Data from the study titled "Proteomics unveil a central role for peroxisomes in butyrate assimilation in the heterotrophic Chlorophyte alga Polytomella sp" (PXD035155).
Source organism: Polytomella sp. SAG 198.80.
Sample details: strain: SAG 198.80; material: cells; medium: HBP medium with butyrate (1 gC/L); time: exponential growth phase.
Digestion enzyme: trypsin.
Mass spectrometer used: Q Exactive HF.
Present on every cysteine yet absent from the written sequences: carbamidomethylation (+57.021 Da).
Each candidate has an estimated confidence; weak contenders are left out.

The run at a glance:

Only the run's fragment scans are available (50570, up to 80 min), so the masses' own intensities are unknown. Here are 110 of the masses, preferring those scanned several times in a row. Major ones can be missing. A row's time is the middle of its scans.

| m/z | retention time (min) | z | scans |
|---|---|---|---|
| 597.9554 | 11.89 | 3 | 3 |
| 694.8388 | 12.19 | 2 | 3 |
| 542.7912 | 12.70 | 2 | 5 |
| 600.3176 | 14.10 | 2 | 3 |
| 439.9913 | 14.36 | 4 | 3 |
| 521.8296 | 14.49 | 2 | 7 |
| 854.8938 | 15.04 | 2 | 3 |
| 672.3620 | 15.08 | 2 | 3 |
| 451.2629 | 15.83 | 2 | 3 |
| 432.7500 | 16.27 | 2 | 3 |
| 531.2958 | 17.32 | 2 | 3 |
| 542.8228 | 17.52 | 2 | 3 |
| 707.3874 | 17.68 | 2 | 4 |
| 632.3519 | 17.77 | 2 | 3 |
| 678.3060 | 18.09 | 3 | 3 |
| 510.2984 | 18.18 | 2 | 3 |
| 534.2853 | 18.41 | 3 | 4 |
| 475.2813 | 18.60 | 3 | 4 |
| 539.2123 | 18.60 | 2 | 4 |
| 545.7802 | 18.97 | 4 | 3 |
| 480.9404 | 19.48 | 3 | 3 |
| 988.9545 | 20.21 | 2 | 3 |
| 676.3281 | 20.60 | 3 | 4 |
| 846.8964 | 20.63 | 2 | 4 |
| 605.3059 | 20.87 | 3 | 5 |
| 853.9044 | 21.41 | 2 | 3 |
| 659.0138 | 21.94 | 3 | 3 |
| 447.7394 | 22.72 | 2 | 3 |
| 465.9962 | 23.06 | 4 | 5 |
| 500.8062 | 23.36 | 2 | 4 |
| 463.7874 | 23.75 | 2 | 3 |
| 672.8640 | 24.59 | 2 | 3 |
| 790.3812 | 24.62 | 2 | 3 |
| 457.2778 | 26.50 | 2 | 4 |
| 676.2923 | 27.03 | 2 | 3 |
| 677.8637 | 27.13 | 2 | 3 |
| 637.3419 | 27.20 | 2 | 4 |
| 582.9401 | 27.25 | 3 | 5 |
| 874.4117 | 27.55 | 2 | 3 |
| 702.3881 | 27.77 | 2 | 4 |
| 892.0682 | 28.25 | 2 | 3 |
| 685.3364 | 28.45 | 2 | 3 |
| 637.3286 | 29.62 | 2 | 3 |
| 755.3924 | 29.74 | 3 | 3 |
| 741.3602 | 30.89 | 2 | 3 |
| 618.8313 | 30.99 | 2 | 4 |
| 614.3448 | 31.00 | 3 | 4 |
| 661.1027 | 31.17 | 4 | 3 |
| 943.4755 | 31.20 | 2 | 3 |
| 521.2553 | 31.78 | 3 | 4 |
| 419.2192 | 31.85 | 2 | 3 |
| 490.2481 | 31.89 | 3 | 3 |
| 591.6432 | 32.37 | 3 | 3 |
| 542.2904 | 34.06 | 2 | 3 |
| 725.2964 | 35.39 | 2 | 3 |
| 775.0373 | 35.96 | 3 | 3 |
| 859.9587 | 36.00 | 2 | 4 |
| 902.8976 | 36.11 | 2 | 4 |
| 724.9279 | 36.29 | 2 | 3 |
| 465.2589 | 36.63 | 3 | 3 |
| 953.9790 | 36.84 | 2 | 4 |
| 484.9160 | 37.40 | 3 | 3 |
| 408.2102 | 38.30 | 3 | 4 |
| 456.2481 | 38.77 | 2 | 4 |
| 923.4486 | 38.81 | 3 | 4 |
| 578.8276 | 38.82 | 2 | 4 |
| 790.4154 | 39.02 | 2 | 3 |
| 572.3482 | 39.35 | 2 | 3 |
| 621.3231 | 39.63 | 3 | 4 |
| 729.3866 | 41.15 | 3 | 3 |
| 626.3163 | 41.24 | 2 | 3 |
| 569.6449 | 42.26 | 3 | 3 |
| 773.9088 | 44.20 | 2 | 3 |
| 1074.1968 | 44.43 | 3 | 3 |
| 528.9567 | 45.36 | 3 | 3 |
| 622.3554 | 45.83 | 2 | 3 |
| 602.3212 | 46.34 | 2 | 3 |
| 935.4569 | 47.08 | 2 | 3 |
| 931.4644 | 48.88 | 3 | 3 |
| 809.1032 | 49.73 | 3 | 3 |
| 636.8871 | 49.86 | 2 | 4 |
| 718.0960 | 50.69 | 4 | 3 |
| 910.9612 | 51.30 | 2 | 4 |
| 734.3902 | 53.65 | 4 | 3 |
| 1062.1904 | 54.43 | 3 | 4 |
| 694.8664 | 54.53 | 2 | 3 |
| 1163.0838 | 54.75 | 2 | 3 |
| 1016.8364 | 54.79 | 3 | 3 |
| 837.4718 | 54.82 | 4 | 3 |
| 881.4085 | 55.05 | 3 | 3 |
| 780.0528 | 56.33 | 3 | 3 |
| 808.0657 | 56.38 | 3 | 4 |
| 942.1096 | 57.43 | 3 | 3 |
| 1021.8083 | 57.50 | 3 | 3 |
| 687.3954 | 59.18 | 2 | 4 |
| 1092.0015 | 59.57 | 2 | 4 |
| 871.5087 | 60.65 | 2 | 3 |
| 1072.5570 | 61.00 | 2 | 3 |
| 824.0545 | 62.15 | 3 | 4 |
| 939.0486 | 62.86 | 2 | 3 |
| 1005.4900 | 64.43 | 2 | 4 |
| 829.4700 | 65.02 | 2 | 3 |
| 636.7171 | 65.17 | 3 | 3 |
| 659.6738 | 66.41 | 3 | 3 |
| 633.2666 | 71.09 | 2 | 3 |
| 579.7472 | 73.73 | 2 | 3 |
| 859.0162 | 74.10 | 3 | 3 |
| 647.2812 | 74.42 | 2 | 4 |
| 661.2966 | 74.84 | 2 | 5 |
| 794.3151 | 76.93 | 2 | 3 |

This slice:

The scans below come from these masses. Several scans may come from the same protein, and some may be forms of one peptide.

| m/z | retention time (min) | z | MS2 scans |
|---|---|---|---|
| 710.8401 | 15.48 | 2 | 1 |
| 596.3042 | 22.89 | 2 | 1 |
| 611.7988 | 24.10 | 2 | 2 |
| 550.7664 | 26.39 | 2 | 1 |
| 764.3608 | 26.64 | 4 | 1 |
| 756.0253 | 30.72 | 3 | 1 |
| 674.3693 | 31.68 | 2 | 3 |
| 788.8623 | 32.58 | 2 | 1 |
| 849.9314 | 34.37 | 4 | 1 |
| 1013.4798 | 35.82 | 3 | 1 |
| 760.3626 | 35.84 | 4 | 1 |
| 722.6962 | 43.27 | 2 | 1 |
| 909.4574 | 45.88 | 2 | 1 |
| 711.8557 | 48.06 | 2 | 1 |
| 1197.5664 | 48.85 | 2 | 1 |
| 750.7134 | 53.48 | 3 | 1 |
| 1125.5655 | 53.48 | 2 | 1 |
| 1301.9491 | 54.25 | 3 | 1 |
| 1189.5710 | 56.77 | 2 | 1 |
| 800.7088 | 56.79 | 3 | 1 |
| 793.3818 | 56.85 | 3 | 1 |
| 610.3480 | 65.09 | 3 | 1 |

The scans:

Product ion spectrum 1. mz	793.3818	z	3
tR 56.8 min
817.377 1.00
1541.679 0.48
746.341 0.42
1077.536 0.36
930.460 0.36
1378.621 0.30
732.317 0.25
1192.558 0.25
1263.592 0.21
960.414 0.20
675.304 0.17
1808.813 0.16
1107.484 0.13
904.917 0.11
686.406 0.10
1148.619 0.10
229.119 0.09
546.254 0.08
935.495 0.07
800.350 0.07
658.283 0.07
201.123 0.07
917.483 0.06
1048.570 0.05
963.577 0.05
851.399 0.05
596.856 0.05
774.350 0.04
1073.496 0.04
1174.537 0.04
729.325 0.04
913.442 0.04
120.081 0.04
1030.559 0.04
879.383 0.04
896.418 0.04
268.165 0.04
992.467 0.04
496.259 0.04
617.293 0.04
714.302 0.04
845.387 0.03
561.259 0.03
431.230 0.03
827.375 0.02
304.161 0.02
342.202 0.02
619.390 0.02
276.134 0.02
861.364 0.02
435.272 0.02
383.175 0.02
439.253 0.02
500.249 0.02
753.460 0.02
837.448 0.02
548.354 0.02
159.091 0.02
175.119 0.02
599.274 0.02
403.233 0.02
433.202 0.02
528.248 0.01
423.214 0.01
Putative peptide: DLLPMPGIYDADFIAANQEER (0.99)
From: inositol-3-phosphate synthase (PPAR00522_LOCUS19933, A0A7S0VHK9, Polytomella parva)
Annotated peaks: 175.119 [y1], 304.161 [y2], 433.202 [y3], 561.259 [y4], 675.304 [y5], 746.341 [y6], 817.377 [y7], 930.460 [y8], 1077.536 [y9], 1192.558 [y10], 1263.592 [y11], 1378.621 [y12], 1541.679 [y13], 904.917 [y16++], 229.119 [b2], 342.202 [b3], 439.253 [b4], 837.448 [b8], 658.283 [y5-NH3], 800.350 [y7-NH3], 913.442 [y8-NH3], 1174.537 [y10-H2O], 896.418 [y16-NH3++], 201.123 [a2], 268.165 [PGI internal], 383.175 [PMPG internal], 403.233 [FIAA internal], 431.230 [PGIY internal], 496.259 [PMPGI internal], 546.254 [PGIYD internal], 617.293 [PGIYDA internal], 120.081 [immonium F]

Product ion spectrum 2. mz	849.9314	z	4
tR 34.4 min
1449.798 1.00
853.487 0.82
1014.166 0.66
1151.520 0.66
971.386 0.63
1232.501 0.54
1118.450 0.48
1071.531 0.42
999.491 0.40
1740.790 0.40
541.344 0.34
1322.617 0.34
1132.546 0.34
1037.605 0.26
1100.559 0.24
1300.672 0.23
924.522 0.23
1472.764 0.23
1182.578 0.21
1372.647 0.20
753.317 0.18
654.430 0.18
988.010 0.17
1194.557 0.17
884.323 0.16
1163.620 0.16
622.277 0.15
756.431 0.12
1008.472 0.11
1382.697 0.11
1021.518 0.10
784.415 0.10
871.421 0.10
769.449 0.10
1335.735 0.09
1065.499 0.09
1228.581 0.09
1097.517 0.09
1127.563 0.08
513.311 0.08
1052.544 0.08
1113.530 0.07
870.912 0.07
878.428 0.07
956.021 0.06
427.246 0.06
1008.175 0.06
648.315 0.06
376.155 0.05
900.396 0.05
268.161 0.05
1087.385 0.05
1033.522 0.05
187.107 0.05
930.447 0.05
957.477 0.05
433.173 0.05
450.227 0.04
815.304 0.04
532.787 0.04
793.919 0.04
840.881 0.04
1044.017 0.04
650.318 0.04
Putative peptide: ALTAPNVRPGAVCLVHPTCGPTQDDDIPGVIR (0.90)
From: sulfate adenylyltransferase (PPAR00522_LOCUS21808, A0A7S0VKW8, Polytomella parva)
Annotated peaks: 541.344 [y5], 654.430 [y6], 769.449 [y7], 999.491 [y9], 1127.563 [y10], 1382.697 [y13], 1740.790 [y16], 870.912 [y16++], 1014.166 [y28+++], 1071.531 [y30+++], 930.447 [y17-H2O++], 268.161 [b3-H2O], 871.421 [y16++ isotope]
Likely interfering peptide: DMGYNFSMMGDSTSR, charge 2, m/z 849.83; its peaks: 450.227 [y4], 622.277 [y6], 753.317 [y7], 815.304 [b7], 971.386 [y9], 1118.450 [y10], 1232.501 [y11]

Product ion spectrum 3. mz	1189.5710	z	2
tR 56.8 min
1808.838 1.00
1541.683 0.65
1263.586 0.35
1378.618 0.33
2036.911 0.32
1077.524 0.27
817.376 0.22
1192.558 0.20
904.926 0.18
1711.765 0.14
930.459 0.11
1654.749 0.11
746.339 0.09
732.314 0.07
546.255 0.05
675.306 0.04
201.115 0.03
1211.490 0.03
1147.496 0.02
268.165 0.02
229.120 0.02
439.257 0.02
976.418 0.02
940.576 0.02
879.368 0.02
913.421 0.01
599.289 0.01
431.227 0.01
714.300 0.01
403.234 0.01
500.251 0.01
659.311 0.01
The same neutral mass as scan 1, at another charge and at about the same time. The peaks in common include that scan's y7, y8, y9, y10, y11, y12, y13 and y16++.
Putative peptide: DLLPMPGIYDADFIAANQEER (0.99)
From: inositol-3-phosphate synthase (PPAR00522_LOCUS19933, A0A7S0VHK9, Polytomella parva)
Annotated peaks: 675.306 [y5], 746.339 [y6], 817.376 [y7], 930.459 [y8], 1077.524 [y9], 1192.558 [y10], 1263.586 [y11], 1378.618 [y12], 1541.683 [y13], 1654.749 [y14], 1711.765 [y15], 1808.838 [y16], 904.926 [y16++], 2036.911 [y18], 229.120 [b2], 439.257 [b4], 913.421 [y8-NH3], 268.165 [PGI internal], 403.234 [FIAA internal], 431.227 [PGIY internal], 546.255 [PGIYD internal]

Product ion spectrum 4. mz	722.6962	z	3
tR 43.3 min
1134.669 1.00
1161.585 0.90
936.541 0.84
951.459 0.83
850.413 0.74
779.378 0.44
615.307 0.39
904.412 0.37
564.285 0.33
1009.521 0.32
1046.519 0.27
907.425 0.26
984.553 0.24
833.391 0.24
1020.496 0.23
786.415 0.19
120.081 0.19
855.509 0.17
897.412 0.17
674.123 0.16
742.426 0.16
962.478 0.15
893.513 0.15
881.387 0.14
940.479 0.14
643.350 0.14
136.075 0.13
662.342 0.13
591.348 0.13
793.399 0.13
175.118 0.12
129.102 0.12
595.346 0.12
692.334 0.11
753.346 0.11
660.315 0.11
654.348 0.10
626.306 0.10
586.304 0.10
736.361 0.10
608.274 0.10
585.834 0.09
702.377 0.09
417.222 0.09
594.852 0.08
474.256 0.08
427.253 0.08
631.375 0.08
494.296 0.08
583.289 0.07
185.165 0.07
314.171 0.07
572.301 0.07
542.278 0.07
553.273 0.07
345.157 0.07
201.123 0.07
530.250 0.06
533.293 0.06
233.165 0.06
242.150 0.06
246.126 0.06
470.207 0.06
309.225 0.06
Putative peptide: GLAMNIVSM(ox)APITASQFGANR isolated at M+1 (0.90) / GLAMN(deam)IVSM(ox)APITASQFGANR (0.05)
A deamidated peptide is hard to tell from a heavier isotope of the unmodified one.
From: Mitochondrial carrier protein (PPAR00522_LOCUS22733, A0A7S0YRZ3, Polytomella parva)
Annotated peaks, taking the likeliest candidate: 175.118 [y1], 417.222 [y4], 564.285 [y5], 779.378 [y7], 850.413 [y8], 951.459 [y9], 1161.585 [y11], 962.478 [y18++], 242.150 [b3], 786.415 [b8], 833.391 [y8-NH3], 572.301 [y11-H2O++], 470.207 [b5-NH3], 583.289 [b6-NH3], 120.081 [immonium F]

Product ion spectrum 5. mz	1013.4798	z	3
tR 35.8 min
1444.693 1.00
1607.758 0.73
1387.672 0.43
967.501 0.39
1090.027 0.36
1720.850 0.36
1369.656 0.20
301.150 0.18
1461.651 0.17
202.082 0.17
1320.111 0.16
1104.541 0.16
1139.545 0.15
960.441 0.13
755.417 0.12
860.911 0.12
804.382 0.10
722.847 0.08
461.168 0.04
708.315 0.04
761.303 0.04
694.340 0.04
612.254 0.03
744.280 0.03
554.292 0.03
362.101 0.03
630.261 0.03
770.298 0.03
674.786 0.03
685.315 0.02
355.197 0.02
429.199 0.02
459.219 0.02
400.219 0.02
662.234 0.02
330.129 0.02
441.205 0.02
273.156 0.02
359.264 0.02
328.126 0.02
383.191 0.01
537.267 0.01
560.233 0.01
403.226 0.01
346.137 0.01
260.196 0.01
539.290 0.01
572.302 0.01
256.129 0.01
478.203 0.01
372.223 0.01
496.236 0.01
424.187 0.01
Putative peptide: SNVVDDMVGSNSILYGPGEHPDHCVVIK (0.99)
From: inositol-3-phosphate synthase (PPAR00522_LOCUS19933, A0A7S0VHK9, Polytomella parva)
Annotated peaks: 260.196 [y2], 359.264 [y3], 755.417 [y6], 967.501 [y8], 1387.672 [y12], 694.340 [y12++], 1444.693 [y13], 722.847 [y13++], 1607.758 [y14], 804.382 [y14++], 1720.850 [y15], 1090.027 [y20++], 1320.111 [y24++], 1369.656 [y25++], 202.082 [b2], 301.150 [b3], 400.219 [b4], 630.261 [b6], 761.303 [b7], 383.191 [b4-NH3], 612.254 [b6-H2O], 744.280 [b7-NH3], 273.156 [a3], 372.223 [a4], 330.129 [VDD internal], 346.137 [GSNS internal], 362.101 [DDM internal], 429.199 [VVDD internal], 461.168 [VDDM internal], 708.315 [PDHCVV internal]

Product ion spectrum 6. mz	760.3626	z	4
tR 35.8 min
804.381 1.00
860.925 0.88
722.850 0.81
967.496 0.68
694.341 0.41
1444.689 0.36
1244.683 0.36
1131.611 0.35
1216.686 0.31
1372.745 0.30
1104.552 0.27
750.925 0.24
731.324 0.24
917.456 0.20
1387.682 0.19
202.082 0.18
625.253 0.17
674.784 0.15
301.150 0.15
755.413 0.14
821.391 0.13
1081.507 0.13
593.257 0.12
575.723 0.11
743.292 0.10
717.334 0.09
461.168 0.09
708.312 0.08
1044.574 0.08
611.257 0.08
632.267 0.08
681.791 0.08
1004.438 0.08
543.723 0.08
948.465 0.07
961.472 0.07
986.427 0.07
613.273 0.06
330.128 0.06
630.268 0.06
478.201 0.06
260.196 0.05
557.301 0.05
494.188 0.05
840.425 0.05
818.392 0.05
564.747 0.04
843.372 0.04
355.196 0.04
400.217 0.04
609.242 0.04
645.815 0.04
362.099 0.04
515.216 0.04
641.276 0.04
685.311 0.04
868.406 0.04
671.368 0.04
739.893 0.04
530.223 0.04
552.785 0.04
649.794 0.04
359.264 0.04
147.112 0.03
Same neutral mass as scan 5, in a different charge state and at about the same time. Shared peaks include that scan's y3, y6, y8, y12, y12++, y13, y13++ and y14++.
Putative peptide: SNVVDDMVGSNSILYGPGEHPDHCVVIK (0.99)
From: inositol-3-phosphate synthase (PPAR00522_LOCUS19933, A0A7S0VHK9, Polytomella parva)
Annotated peaks: 147.112 [y1], 260.196 [y2], 359.264 [y3], 755.413 [y6], 967.496 [y8], 1104.552 [y9], 552.785 [y9++], 645.815 [y11++], 1387.682 [y12], 694.341 [y12++], 1444.689 [y13], 722.850 [y13++], 804.381 [y14++], 860.925 [y15++], 917.456 [y16++], 202.082 [b2], 301.150 [b3], 400.217 [b4], 630.268 [b6], 1004.438 [b10], 1081.507 [y20-NH3++], 743.292 [b7-H2O], 986.427 [b10-H2O], 330.128 [VDD internal], 362.099 [DDM internal], 461.168 [VDDM internal], 609.242 [PDHCV internal], 708.312 [PDHCVV internal]

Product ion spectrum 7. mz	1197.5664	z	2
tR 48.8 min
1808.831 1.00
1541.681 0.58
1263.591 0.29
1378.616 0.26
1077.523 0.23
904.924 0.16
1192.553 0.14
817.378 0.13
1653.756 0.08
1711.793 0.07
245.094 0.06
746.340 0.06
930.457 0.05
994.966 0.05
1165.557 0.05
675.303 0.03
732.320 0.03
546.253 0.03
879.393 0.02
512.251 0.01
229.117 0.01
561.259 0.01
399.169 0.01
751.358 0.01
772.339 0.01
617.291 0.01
Compared with scan 3, this peptide measures about 15.99 Da heavier. The peaks in common include scan 3's y9, y10, y11, y12, y13, y15, y16 and y16++.
Putative peptide: DLLPM(ox)PGIYDADFIAANQEER (0.99)
From: inositol-3-phosphate synthase (PPAR00522_LOCUS19933, A0A7S0VHK9, Polytomella parva)
Annotated peaks: 561.259 [y4], 675.303 [y5], 746.340 [y6], 817.378 [y7], 930.457 [y8], 1077.523 [y9], 1192.553 [y10], 1263.591 [y11], 1378.616 [y12], 1541.681 [y13], 1711.793 [y15], 1808.831 [y16], 904.924 [y16++], 229.117 [b2], 1165.557 [precursor-CH4SO++], 245.094 [PM(ox) internal], 399.169 [PM(ox)PG internal], 512.251 [PM(ox)PGI internal], 546.253 [PGIYD internal], 617.291 [PGIYDA internal]

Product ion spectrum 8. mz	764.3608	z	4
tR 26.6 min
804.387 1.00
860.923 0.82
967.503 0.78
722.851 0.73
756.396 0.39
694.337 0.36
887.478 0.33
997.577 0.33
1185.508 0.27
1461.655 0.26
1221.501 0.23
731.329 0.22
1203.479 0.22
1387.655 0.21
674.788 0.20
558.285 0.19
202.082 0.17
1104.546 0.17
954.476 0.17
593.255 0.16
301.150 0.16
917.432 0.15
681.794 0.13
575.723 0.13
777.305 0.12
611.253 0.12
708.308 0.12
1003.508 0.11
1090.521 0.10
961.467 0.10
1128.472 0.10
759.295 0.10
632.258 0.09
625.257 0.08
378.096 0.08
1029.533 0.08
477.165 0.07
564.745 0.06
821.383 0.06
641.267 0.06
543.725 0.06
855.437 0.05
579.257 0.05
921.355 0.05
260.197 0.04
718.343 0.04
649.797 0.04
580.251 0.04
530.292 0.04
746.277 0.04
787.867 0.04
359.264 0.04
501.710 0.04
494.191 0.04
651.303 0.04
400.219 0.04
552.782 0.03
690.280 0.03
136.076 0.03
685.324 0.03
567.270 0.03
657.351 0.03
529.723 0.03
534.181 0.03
Relative to scan 6, the neutral mass is about 15.99 Da heavier. The peaks in common include that scan's y8, y9, y9++, y12, y12++, y13++, y14++ and y15++.
Putative peptide: SNVVDDM(ox)VGSNSILYGPGEHPDHCVVIK (0.90)
From: inositol-3-phosphate synthase (PPAR00522_LOCUS19933, A0A7S0VHK9, Polytomella parva)
Annotated peaks: 260.197 [y2], 359.264 [y3], 967.503 [y8], 1104.546 [y9], 552.782 [y9++], 1387.655 [y12], 694.337 [y12++], 722.851 [y13++], 804.387 [y14++], 860.923 [y15++], 202.082 [b2], 301.150 [b3], 400.219 [b4], 777.305 [b7], 1221.501 [b12], 759.295 [b7-H2O], 1203.479 [b12-H2O], 378.096 [DDM(ox) internal], 477.165 [VDDM(ox) internal], 708.308 [PDHCVV internal], 136.076 [immonium Y]

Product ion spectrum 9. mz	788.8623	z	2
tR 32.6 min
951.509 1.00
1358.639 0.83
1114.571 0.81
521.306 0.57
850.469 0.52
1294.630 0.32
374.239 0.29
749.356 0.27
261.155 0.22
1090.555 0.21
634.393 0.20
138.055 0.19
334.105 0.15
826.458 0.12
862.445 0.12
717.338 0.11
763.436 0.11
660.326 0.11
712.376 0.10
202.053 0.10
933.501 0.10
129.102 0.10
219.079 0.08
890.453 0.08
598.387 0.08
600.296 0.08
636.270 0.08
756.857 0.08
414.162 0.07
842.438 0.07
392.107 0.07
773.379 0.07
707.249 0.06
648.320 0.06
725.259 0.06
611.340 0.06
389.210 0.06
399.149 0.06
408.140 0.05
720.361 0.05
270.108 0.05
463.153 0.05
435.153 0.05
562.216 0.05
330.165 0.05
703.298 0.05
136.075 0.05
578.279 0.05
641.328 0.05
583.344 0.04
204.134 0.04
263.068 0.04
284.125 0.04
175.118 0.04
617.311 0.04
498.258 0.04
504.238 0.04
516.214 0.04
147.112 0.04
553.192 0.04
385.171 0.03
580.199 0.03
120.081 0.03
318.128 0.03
Putative peptide: AM(ox)DEYTSEIFLGGK (0.99)
From: inositol-3-phosphate synthase (PPAR00522_LOCUS19933, A0A7S0VHK9, Polytomella parva)
Annotated peaks: 147.112 [y1], 204.134 [y2], 261.155 [y3], 374.239 [y4], 521.306 [y5], 634.393 [y6], 763.436 [y7], 850.469 [y8], 951.509 [y9], 1114.571 [y10], 1358.639 [y12], 219.079 [b2], 334.105 [b3], 463.153 [b4], 129.102 [y1-H2O], 933.501 [y9-H2O], 270.108 [b3-CH4SO], 399.149 [b4-CH4SO], 562.216 [b5-CH4SO], 435.153 [a4], 756.857 [precursor-CH4SO++], 263.068 [M(ox)D internal], 318.128 [TSE internal], 330.165 [SEI internal], 408.140 [DEY internal], 120.081 [immonium F], 136.075 [immonium Y]

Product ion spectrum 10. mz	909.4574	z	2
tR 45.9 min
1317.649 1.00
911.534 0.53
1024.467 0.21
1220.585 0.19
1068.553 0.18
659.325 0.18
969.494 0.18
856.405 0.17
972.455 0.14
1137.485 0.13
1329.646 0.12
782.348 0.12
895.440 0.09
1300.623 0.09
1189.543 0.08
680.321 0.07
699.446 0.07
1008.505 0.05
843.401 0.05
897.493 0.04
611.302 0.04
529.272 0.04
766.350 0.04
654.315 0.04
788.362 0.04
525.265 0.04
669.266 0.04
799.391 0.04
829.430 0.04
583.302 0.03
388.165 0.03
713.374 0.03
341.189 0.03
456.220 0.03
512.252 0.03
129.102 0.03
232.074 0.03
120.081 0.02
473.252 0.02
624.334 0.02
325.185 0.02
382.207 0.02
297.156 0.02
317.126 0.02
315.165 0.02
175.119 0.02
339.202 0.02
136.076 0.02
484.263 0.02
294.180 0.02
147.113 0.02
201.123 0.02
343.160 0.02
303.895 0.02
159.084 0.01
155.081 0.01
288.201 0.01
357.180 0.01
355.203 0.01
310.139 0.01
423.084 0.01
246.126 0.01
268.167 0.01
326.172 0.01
Putative peptide: ACVGLPPDNNMLLEFK (0.90)
From: inositol-3-phosphate synthase (PPAR00522_LOCUS19933, A0A7S0VHK9, Polytomella parva)
Annotated peaks: 147.113 [y1], 294.180 [y2], 1008.505 [y8], 1220.585 [y10], 1317.649 [y11], 659.325 [y11++], 232.074 [b2], 388.165 [b4], 129.102 [y1-H2O], 1300.623 [y11-NH3], 268.167 [GLP internal], 310.139 [PPD internal], 317.126 [CVG internal], 669.266 [PPDNNM internal], 120.081 [immonium F]

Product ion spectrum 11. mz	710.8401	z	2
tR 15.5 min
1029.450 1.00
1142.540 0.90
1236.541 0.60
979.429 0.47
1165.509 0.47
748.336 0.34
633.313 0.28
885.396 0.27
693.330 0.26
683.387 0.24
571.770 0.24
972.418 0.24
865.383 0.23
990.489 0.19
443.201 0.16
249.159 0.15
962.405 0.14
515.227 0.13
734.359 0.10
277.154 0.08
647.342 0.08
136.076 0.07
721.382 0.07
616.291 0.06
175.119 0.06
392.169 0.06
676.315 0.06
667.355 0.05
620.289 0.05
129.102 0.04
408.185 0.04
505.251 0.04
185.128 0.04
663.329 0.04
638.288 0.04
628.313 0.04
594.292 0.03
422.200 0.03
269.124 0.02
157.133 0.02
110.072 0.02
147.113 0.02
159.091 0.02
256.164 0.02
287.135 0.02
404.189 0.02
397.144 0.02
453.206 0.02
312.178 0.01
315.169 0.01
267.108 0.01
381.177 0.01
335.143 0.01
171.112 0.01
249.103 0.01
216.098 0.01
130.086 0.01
Putative peptide: IAAWNTERETTE (0.90)
From: Uncharacterized protein (PPAR00522_LOCUS17165, A0A7S0VAH6, Polytomella parva)
Annotated peaks: 865.383 [y7], 979.429 [y8], 1165.509 [y9], 1236.541 [y10], 185.128 [b2], 256.164 [b3], 962.405 [y8-NH3], 157.133 [a2], 443.201 [AAWN internal], 159.091 [immonium W]
Likely interfering peptide: YLLGSHDQIGCR, charge 2, m/z 709.85; its peaks: 175.119 [y1], 277.154 [b2], 392.169 [y3], 505.251 [y4], 633.313 [y5], 748.336 [y6], 885.396 [y7], 1029.450 [y9]

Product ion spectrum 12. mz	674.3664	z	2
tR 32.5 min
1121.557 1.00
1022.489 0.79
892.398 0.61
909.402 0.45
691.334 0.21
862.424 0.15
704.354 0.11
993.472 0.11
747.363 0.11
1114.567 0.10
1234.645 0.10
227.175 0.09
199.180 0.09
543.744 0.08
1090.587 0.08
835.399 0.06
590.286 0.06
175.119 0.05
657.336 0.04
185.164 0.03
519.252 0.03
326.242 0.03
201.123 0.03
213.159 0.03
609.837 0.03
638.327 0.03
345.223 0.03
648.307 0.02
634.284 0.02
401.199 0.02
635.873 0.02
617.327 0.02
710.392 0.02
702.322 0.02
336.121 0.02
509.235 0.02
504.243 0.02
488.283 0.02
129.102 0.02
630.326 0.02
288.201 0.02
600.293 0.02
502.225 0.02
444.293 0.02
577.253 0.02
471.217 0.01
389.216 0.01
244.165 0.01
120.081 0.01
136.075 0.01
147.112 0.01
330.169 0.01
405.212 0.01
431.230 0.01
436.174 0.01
Putative peptide: IIVLW(diox)TANTER (0.90)
From: inositol-3-phosphate synthase (PPAR00522_LOCUS19933, A0A7S0VHK9, Polytomella parva)
Annotated peaks: 175.119 [y1], 405.212 [y3], 519.252 [y4], 590.286 [y5], 691.334 [y6], 909.402 [y7], 1022.489 [y8], 1121.557 [y9], 1234.645 [y10], 227.175 [b2], 326.242 [b3], 502.225 [y4-NH3], 199.180 [a2], 185.164 [IV-CO internal], 213.159 [IV internal], 431.230 [VLW(diox) internal], 504.243 [LW(diox)TA internal]

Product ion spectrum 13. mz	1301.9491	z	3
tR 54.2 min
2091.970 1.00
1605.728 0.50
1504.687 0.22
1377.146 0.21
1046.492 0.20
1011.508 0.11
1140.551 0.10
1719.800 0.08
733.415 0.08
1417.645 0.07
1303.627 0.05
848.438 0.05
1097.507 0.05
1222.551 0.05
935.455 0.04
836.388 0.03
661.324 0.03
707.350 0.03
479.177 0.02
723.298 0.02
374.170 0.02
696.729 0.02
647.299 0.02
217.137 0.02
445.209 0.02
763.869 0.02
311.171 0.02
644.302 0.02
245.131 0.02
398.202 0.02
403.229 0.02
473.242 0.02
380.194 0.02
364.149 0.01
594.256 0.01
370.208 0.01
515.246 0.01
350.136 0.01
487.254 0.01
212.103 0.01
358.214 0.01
Putative peptide: MLLDSFEVQSPNVSYTPEFITSNYEYDTTKIDR isolated at M+1 (0.98)
From: inositol-3-phosphate synthase (PPAR00522_LOCUS19933, A0A7S0VHK9, Polytomella parva)
Annotated peaks: 403.229 [y3], 733.415 [y6], 848.438 [y7], 1011.508 [y8], 1140.551 [y9], 1303.627 [y10], 1417.645 [y11], 1504.687 [y12], 1605.728 [y13], 2091.970 [y17], 1046.492 [y17++], 1377.146 [y23++], 245.131 [b2], 358.214 [b3], 473.242 [b4], 707.350 [b6], 836.388 [b7], 935.455 [b8], 217.137 [a2], 212.103 [PN internal], 311.171 [PNV internal], 350.136 [DSF internal], 364.149 [SFE internal], 374.170 [PEF internal], 398.202 [SPNV internal], 479.177 [DSFE internal], 487.254 [PEFI internal]

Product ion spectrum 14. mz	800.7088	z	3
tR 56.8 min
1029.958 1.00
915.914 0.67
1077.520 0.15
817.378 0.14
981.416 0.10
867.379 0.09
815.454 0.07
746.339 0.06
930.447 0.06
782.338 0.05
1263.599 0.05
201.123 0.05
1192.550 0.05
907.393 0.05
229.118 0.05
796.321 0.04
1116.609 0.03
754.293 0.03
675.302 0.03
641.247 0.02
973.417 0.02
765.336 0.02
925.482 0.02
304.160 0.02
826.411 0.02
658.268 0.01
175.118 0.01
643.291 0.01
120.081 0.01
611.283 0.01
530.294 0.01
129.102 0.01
Compared with scan 3, this peptide measures about 21.98 Da heavier. Shared peaks include scan 3's b2, y5, y6, y7, y8, y9, y10 and y11. Moved by the same mass, divided by the ion's charge: that scan's y16++ to 915.914.
Putative peptide: DLLPMPGIYDADFIAANQEER with a sodium ion in place of a proton (+21.982 Da); the site is not settled (0.90)
From: inositol-3-phosphate synthase (PPAR00522_LOCUS19933, A0A7S0VHK9, Polytomella parva)
Annotated peaks: 175.118 [y1], 304.160 [y2], 675.302 [y5], 746.339 [y6], 817.378 [y7], 930.447 [y8], 1077.520 [y9], 1192.550 [y10], 1263.599 [y11], 782.338 [y13++], 867.379 [y15++], 915.914 [y16++], 1029.958 [y18++], 229.118 [b2], 658.268 [y5-NH3], 907.393 [y16-NH3++], 201.123 [a2], 120.081 [immonium F]

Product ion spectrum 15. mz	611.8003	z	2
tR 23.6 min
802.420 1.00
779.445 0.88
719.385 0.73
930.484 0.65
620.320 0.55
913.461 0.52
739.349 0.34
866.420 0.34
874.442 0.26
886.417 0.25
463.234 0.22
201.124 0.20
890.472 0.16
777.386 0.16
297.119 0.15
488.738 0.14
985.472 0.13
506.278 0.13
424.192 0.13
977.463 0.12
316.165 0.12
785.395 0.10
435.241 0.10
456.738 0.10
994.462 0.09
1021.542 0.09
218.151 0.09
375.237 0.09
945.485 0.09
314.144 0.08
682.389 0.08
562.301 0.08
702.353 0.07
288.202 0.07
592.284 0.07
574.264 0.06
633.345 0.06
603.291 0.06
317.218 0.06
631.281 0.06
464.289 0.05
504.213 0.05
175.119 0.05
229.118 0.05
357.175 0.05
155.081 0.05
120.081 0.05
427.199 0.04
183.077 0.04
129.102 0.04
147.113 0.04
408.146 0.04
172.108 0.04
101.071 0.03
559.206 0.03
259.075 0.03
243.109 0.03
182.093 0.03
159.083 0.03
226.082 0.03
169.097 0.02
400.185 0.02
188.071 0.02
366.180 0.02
Putative peptide: unidentified

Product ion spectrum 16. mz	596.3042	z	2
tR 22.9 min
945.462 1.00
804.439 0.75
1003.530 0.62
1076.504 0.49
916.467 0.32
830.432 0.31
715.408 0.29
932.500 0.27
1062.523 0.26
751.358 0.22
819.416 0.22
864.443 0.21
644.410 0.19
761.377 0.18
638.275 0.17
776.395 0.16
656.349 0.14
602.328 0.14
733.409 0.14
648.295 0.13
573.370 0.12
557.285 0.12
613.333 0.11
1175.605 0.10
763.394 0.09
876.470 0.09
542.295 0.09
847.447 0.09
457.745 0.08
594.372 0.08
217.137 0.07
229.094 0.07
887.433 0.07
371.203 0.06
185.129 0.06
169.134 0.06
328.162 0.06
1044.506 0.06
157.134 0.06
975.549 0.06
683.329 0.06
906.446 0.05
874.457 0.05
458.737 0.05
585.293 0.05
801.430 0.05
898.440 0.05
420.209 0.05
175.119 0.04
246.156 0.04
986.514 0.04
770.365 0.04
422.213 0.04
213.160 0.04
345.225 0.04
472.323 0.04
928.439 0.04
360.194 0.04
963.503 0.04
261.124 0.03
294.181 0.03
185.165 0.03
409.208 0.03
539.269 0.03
Putative peptide: NNVIIGGDDFK (0.90)
From: inositol-3-phosphate synthase (PPAR00522_LOCUS19933, A0A7S0VHK9, Polytomella parva)
Annotated peaks: 294.181 [y2], 409.208 [y3], 638.275 [y6], 751.358 [y7], 864.443 [y8], 963.503 [y9], 229.094 [b2], 328.162 [b3], 898.440 [b9]

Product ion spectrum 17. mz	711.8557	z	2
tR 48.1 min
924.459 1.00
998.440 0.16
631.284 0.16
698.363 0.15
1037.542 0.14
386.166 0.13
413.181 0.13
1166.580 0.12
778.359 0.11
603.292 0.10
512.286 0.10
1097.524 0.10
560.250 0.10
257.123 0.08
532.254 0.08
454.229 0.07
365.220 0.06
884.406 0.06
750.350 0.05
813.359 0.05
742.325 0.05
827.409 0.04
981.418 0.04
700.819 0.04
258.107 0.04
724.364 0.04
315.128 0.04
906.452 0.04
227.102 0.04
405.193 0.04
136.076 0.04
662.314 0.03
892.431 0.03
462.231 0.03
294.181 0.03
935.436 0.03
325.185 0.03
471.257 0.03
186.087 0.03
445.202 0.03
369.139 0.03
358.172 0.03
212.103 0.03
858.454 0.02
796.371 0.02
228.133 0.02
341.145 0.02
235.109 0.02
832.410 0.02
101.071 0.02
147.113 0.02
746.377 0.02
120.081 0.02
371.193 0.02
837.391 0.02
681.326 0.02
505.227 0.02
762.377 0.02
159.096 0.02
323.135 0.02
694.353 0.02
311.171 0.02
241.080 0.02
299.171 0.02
Putative peptide: AGQEIPEWFAFK (0.99)
From: sulfate adenylyltransferase (PPAR00522_LOCUS21808, A0A7S0VKW8, Polytomella parva)
Annotated peaks: 147.113 [y1], 294.181 [y2], 365.220 [y3], 512.286 [y4], 698.363 [y5], 827.409 [y6], 924.459 [y7], 1037.542 [y8], 1166.580 [y9], 257.123 [b3], 386.166 [b4], 906.452 [y7-H2O], 369.139 [b4-NH3], 101.071 [a2], 358.172 [a4], 186.087 [GQ internal], 227.102 [PE internal], 258.107 [QE internal], 315.128 [GQE internal], 371.193 [QEI internal], 405.193 [WFA internal], 413.181 [PEW internal], 560.250 [PEWF internal], 631.284 [PEWFA internal], 778.359 [PEWFAF internal], 120.081 [immonium F]

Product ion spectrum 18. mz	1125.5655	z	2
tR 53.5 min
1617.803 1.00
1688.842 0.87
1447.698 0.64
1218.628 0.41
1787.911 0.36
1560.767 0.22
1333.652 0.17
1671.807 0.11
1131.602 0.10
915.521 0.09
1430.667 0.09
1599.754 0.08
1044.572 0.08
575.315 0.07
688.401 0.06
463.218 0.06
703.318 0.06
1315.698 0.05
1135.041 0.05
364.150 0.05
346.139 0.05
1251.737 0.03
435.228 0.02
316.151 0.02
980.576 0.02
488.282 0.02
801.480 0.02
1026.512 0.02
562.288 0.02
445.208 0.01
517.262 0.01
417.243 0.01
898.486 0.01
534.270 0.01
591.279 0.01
Putative peptide: FSEVVAGLNDSSENLLSAIER (0.99)
From: inositol-3-phosphate synthase (PPAR00522_LOCUS19933, A0A7S0VHK9, Polytomella parva)
Annotated peaks: 417.243 [y3], 488.282 [y4], 575.315 [y5], 688.401 [y6], 801.480 [y7], 915.521 [y8], 1044.572 [y9], 1131.602 [y10], 1218.628 [y11], 1333.652 [y12], 1447.698 [y13], 1560.767 [y14], 1617.803 [y15], 1688.842 [y16], 1787.911 [y17], 364.150 [b3], 463.218 [b4], 562.288 [b5], 898.486 [y8-NH3], 1430.667 [y13-NH3], 1671.807 [y16-NH3], 346.139 [b3-H2O], 445.208 [b4-H2O], 316.151 [SEV internal]

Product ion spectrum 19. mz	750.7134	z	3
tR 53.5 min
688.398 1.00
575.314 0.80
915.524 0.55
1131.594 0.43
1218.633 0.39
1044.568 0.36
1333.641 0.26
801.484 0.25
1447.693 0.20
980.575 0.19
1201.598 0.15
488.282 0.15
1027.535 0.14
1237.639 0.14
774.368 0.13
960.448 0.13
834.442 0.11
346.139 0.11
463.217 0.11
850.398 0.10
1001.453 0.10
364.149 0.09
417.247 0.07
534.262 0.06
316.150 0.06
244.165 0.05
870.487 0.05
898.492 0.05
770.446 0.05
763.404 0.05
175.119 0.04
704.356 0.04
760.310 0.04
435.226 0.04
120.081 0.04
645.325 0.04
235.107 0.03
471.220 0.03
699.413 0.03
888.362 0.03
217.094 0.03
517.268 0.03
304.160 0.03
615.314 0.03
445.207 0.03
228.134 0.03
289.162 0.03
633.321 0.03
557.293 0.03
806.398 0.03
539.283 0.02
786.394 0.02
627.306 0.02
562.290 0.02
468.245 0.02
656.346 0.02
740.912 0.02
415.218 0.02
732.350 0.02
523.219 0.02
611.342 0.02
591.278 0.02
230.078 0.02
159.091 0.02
Same neutral mass as scan 18, at another charge and at about the same time. The peaks in common include scan 18's y6, y7, y8, y9, y10, y11, y12 and y13.
Putative peptide: FSEVVAGLNDSSENLLSAIER (0.99)
From: inositol-3-phosphate synthase (PPAR00522_LOCUS19933, A0A7S0VHK9, Polytomella parva)
Annotated peaks: 175.119 [y1], 304.160 [y2], 417.247 [y3], 488.282 [y4], 575.314 [y5], 688.398 [y6], 801.484 [y7], 915.524 [y8], 1044.568 [y9], 1131.594 [y10], 1218.633 [y11], 1333.641 [y12], 1447.693 [y13], 235.107 [b2], 364.149 [b3], 463.217 [b4], 562.290 [b5], 633.321 [b6], 898.492 [y8-NH3], 1027.535 [y9-NH3], 1201.598 [y11-NH3], 217.094 [b2-H2O], 346.139 [b3-H2O], 445.207 [b4-H2O], 615.314 [b6-H2O], 435.226 [a4], 228.134 [LN internal], 230.078 [ND internal], 316.150 [SEV internal], 415.218 [SEVV internal], 120.081 [immonium F]

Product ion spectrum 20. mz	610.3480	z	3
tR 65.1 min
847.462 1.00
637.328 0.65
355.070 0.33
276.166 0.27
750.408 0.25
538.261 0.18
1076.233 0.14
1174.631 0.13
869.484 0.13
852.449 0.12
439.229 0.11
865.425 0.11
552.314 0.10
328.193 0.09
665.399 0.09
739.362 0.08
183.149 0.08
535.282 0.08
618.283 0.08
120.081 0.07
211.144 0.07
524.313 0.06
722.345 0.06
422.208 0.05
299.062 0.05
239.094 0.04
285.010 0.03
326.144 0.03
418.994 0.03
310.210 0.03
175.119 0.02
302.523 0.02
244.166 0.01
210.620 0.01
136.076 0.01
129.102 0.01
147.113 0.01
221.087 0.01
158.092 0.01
Putative peptide: LPNNLLFGLPIVFDTR (0.99)
From: sulfate adenylyltransferase (PPAR00522_LOCUS21808, A0A7S0VKW8, Polytomella parva)
Annotated peaks: 175.119 [y1], 276.166 [y2], 538.261 [y4], 637.328 [y5], 750.408 [y6], 847.462 [y7], 211.144 [b2], 439.229 [b4], 552.314 [b5], 665.399 [b6], 869.484 [b8], 158.092 [y1-NH3], 422.208 [b4-NH3], 535.282 [b5-NH3], 852.449 [b8-NH3], 183.149 [a2], 310.210 [PIV internal], 326.144 [PNN internal], 120.081 [immonium F]

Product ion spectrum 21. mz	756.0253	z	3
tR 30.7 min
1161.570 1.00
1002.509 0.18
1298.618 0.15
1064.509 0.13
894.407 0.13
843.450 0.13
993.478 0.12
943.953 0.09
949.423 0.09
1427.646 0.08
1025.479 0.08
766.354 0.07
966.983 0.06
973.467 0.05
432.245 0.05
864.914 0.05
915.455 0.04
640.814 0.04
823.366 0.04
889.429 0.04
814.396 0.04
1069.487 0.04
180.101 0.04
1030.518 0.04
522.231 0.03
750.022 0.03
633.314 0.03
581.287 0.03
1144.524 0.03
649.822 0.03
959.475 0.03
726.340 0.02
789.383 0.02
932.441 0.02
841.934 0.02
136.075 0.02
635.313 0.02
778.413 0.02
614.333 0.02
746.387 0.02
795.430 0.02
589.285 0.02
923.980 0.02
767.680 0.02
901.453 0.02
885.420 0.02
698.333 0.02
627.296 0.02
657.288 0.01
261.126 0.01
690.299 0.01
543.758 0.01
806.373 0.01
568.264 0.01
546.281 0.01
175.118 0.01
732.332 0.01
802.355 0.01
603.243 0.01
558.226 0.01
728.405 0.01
Putative peptide: QSYGTTSLEHPAVQMISMER isolated at M+1 (0.98)
From: sulfate adenylyltransferase (PPAR00522_LOCUS21808, A0A7S0VKW8, Polytomella parva)
Annotated peaks: 175.118 [y1], 522.231 [y4], 635.313 [y5], 766.354 [y6], 894.407 [y7], 993.478 [y8], 1064.509 [y9], 1161.570 [y10], 581.287 [y10++], 1298.618 [y11], 649.822 [y11++], 1427.646 [y12], 814.396 [y14++], 864.914 [y15++], 915.455 [y16++], 943.953 [y17++], 1025.479 [y18++], 1144.524 [y10-NH3], 640.814 [y11-H2O++], 949.423 [b9-H2O], 750.022 [precursor-NH3+++], 136.075 [immonium Y]

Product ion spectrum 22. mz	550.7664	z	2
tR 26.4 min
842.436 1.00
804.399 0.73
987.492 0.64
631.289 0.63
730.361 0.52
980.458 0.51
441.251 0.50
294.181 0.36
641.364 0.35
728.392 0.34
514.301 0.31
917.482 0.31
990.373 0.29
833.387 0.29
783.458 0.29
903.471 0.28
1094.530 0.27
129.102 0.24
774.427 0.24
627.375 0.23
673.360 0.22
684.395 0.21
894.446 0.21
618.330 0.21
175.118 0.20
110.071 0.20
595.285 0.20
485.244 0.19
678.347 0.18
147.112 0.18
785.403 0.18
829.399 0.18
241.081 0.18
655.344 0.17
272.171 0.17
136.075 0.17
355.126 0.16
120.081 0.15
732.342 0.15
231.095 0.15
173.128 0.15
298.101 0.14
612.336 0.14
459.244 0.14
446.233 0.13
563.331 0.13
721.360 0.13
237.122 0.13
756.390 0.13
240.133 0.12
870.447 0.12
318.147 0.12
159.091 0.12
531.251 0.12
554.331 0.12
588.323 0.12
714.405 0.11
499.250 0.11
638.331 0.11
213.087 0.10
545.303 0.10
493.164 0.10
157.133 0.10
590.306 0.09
Putative peptide: EEGGSSIFFK (0.99)
From: Mitochondrial carrier protein (PPAR00522_LOCUS22733, A0A7S0YRZ3, Polytomella parva)
Annotated peaks: 147.112 [y1], 294.181 [y2], 441.251 [y3], 554.331 [y4], 641.364 [y5], 728.392 [y6], 842.436 [y8], 129.102 [y1-H2O], 241.081 [b2-H2O], 298.101 [b3-H2O], 355.126 [b4-H2O], 231.095 [a2], 120.081 [immonium F]

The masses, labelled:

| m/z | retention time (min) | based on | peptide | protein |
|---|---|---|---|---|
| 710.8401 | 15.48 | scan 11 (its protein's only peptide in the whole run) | IAAWNTERETTE | Uncharacterized protein (A0A7S0VAH6) (rests on one peptide) |
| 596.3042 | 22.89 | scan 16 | NNVIIGGDDFK | inositol-3-phosphate synthase (A0A7S0VHK9) |
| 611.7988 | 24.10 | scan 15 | unknown | - |
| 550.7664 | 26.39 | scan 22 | EEGGSSIFFK | Mitochondrial carrier protein (A0A7S0YRZ3) |
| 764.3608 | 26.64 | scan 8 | SNVVDDM(ox)VGSNSILYGPGEHPDHCVVIK | inositol-3-phosphate synthase (A0A7S0VHK9) |
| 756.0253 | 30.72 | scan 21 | QSYGTTSLEHPAVQMISMER isolated at M+1 | sulfate adenylyltransferase (A0A7S0VKW8) |
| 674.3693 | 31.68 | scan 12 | IIVLW(diox)TANTER | inositol-3-phosphate synthase (A0A7S0VHK9) |
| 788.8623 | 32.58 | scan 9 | AM(ox)DEYTSEIFLGGK | inositol-3-phosphate synthase (A0A7S0VHK9) |
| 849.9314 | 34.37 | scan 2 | ALTAPNVRPGAVCLVHPTCGPTQDDDIPGVIR | sulfate adenylyltransferase (A0A7S0VKW8) |
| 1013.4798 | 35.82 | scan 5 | SNVVDDMVGSNSILYGPGEHPDHCVVIK | inositol-3-phosphate synthase (A0A7S0VHK9) |
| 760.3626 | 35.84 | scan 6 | SNVVDDMVGSNSILYGPGEHPDHCVVIK | inositol-3-phosphate synthase (A0A7S0VHK9) |
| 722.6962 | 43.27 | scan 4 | GLAMNIVSM(ox)APITASQFGANR isolated at M+1 | Mitochondrial carrier protein (A0A7S0YRZ3) |
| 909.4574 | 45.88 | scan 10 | ACVGLPPDNNMLLEFK | inositol-3-phosphate synthase (A0A7S0VHK9) |
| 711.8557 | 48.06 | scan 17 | AGQEIPEWFAFK | sulfate adenylyltransferase (A0A7S0VKW8) |
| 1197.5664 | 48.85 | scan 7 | DLLPM(ox)PGIYDADFIAANQEER | inositol-3-phosphate synthase (A0A7S0VHK9) |
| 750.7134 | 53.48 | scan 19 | FSEVVAGLNDSSENLLSAIER | inositol-3-phosphate synthase (A0A7S0VHK9) |
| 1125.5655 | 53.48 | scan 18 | FSEVVAGLNDSSENLLSAIER | inositol-3-phosphate synthase (A0A7S0VHK9) |
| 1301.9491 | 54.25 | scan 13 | MLLDSFEVQSPNVSYTPEFITSNYEYDTTKIDR isolated at M+1 | inositol-3-phosphate synthase (A0A7S0VHK9) |
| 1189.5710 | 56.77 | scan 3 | DLLPMPGIYDADFIAANQEER | inositol-3-phosphate synthase (A0A7S0VHK9) |
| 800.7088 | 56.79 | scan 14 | DLLPMPGIYDADFIAANQEER plus a sodium ion in place of a proton (+21.982 Da), site not determined | inositol-3-phosphate synthase (A0A7S0VHK9) |
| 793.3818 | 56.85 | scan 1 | DLLPMPGIYDADFIAANQEER | inositol-3-phosphate synthase (A0A7S0VHK9) |
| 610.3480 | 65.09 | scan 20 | LPNNLLFGLPIVFDTR | sulfate adenylyltransferase (A0A7S0VKW8) |

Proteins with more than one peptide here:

- Scans 1, 3, 5, 6, 7, 8, 9, 10, 12, 13, 14, 16, 18 and 19: 8 peptides of inositol-3-phosphate synthase (PPAR00522_LOCUS19933, A0A7S0VHK9, Polytomella parva). These scans cover residues 1-33, 170-190, 222-253, 295-305, 357-384, 395-408 and 492-507 of its 508 residues.
- Scans 2, 17, 20 and 21: 4 peptides of sulfate adenylyltransferase (PPAR00522_LOCUS21808, A0A7S0VKW8, Polytomella parva). These scans cover residues 110-125, 163-182, 240-271 and 399-410 of its 427 residues.
- Scans 4 and 22: 2 peptides of Mitochondrial carrier protein (PPAR00522_LOCUS22733, A0A7S0YRZ3, Polytomella parva). These scans cover residues 53-73 and 227-236 of its 272 residues.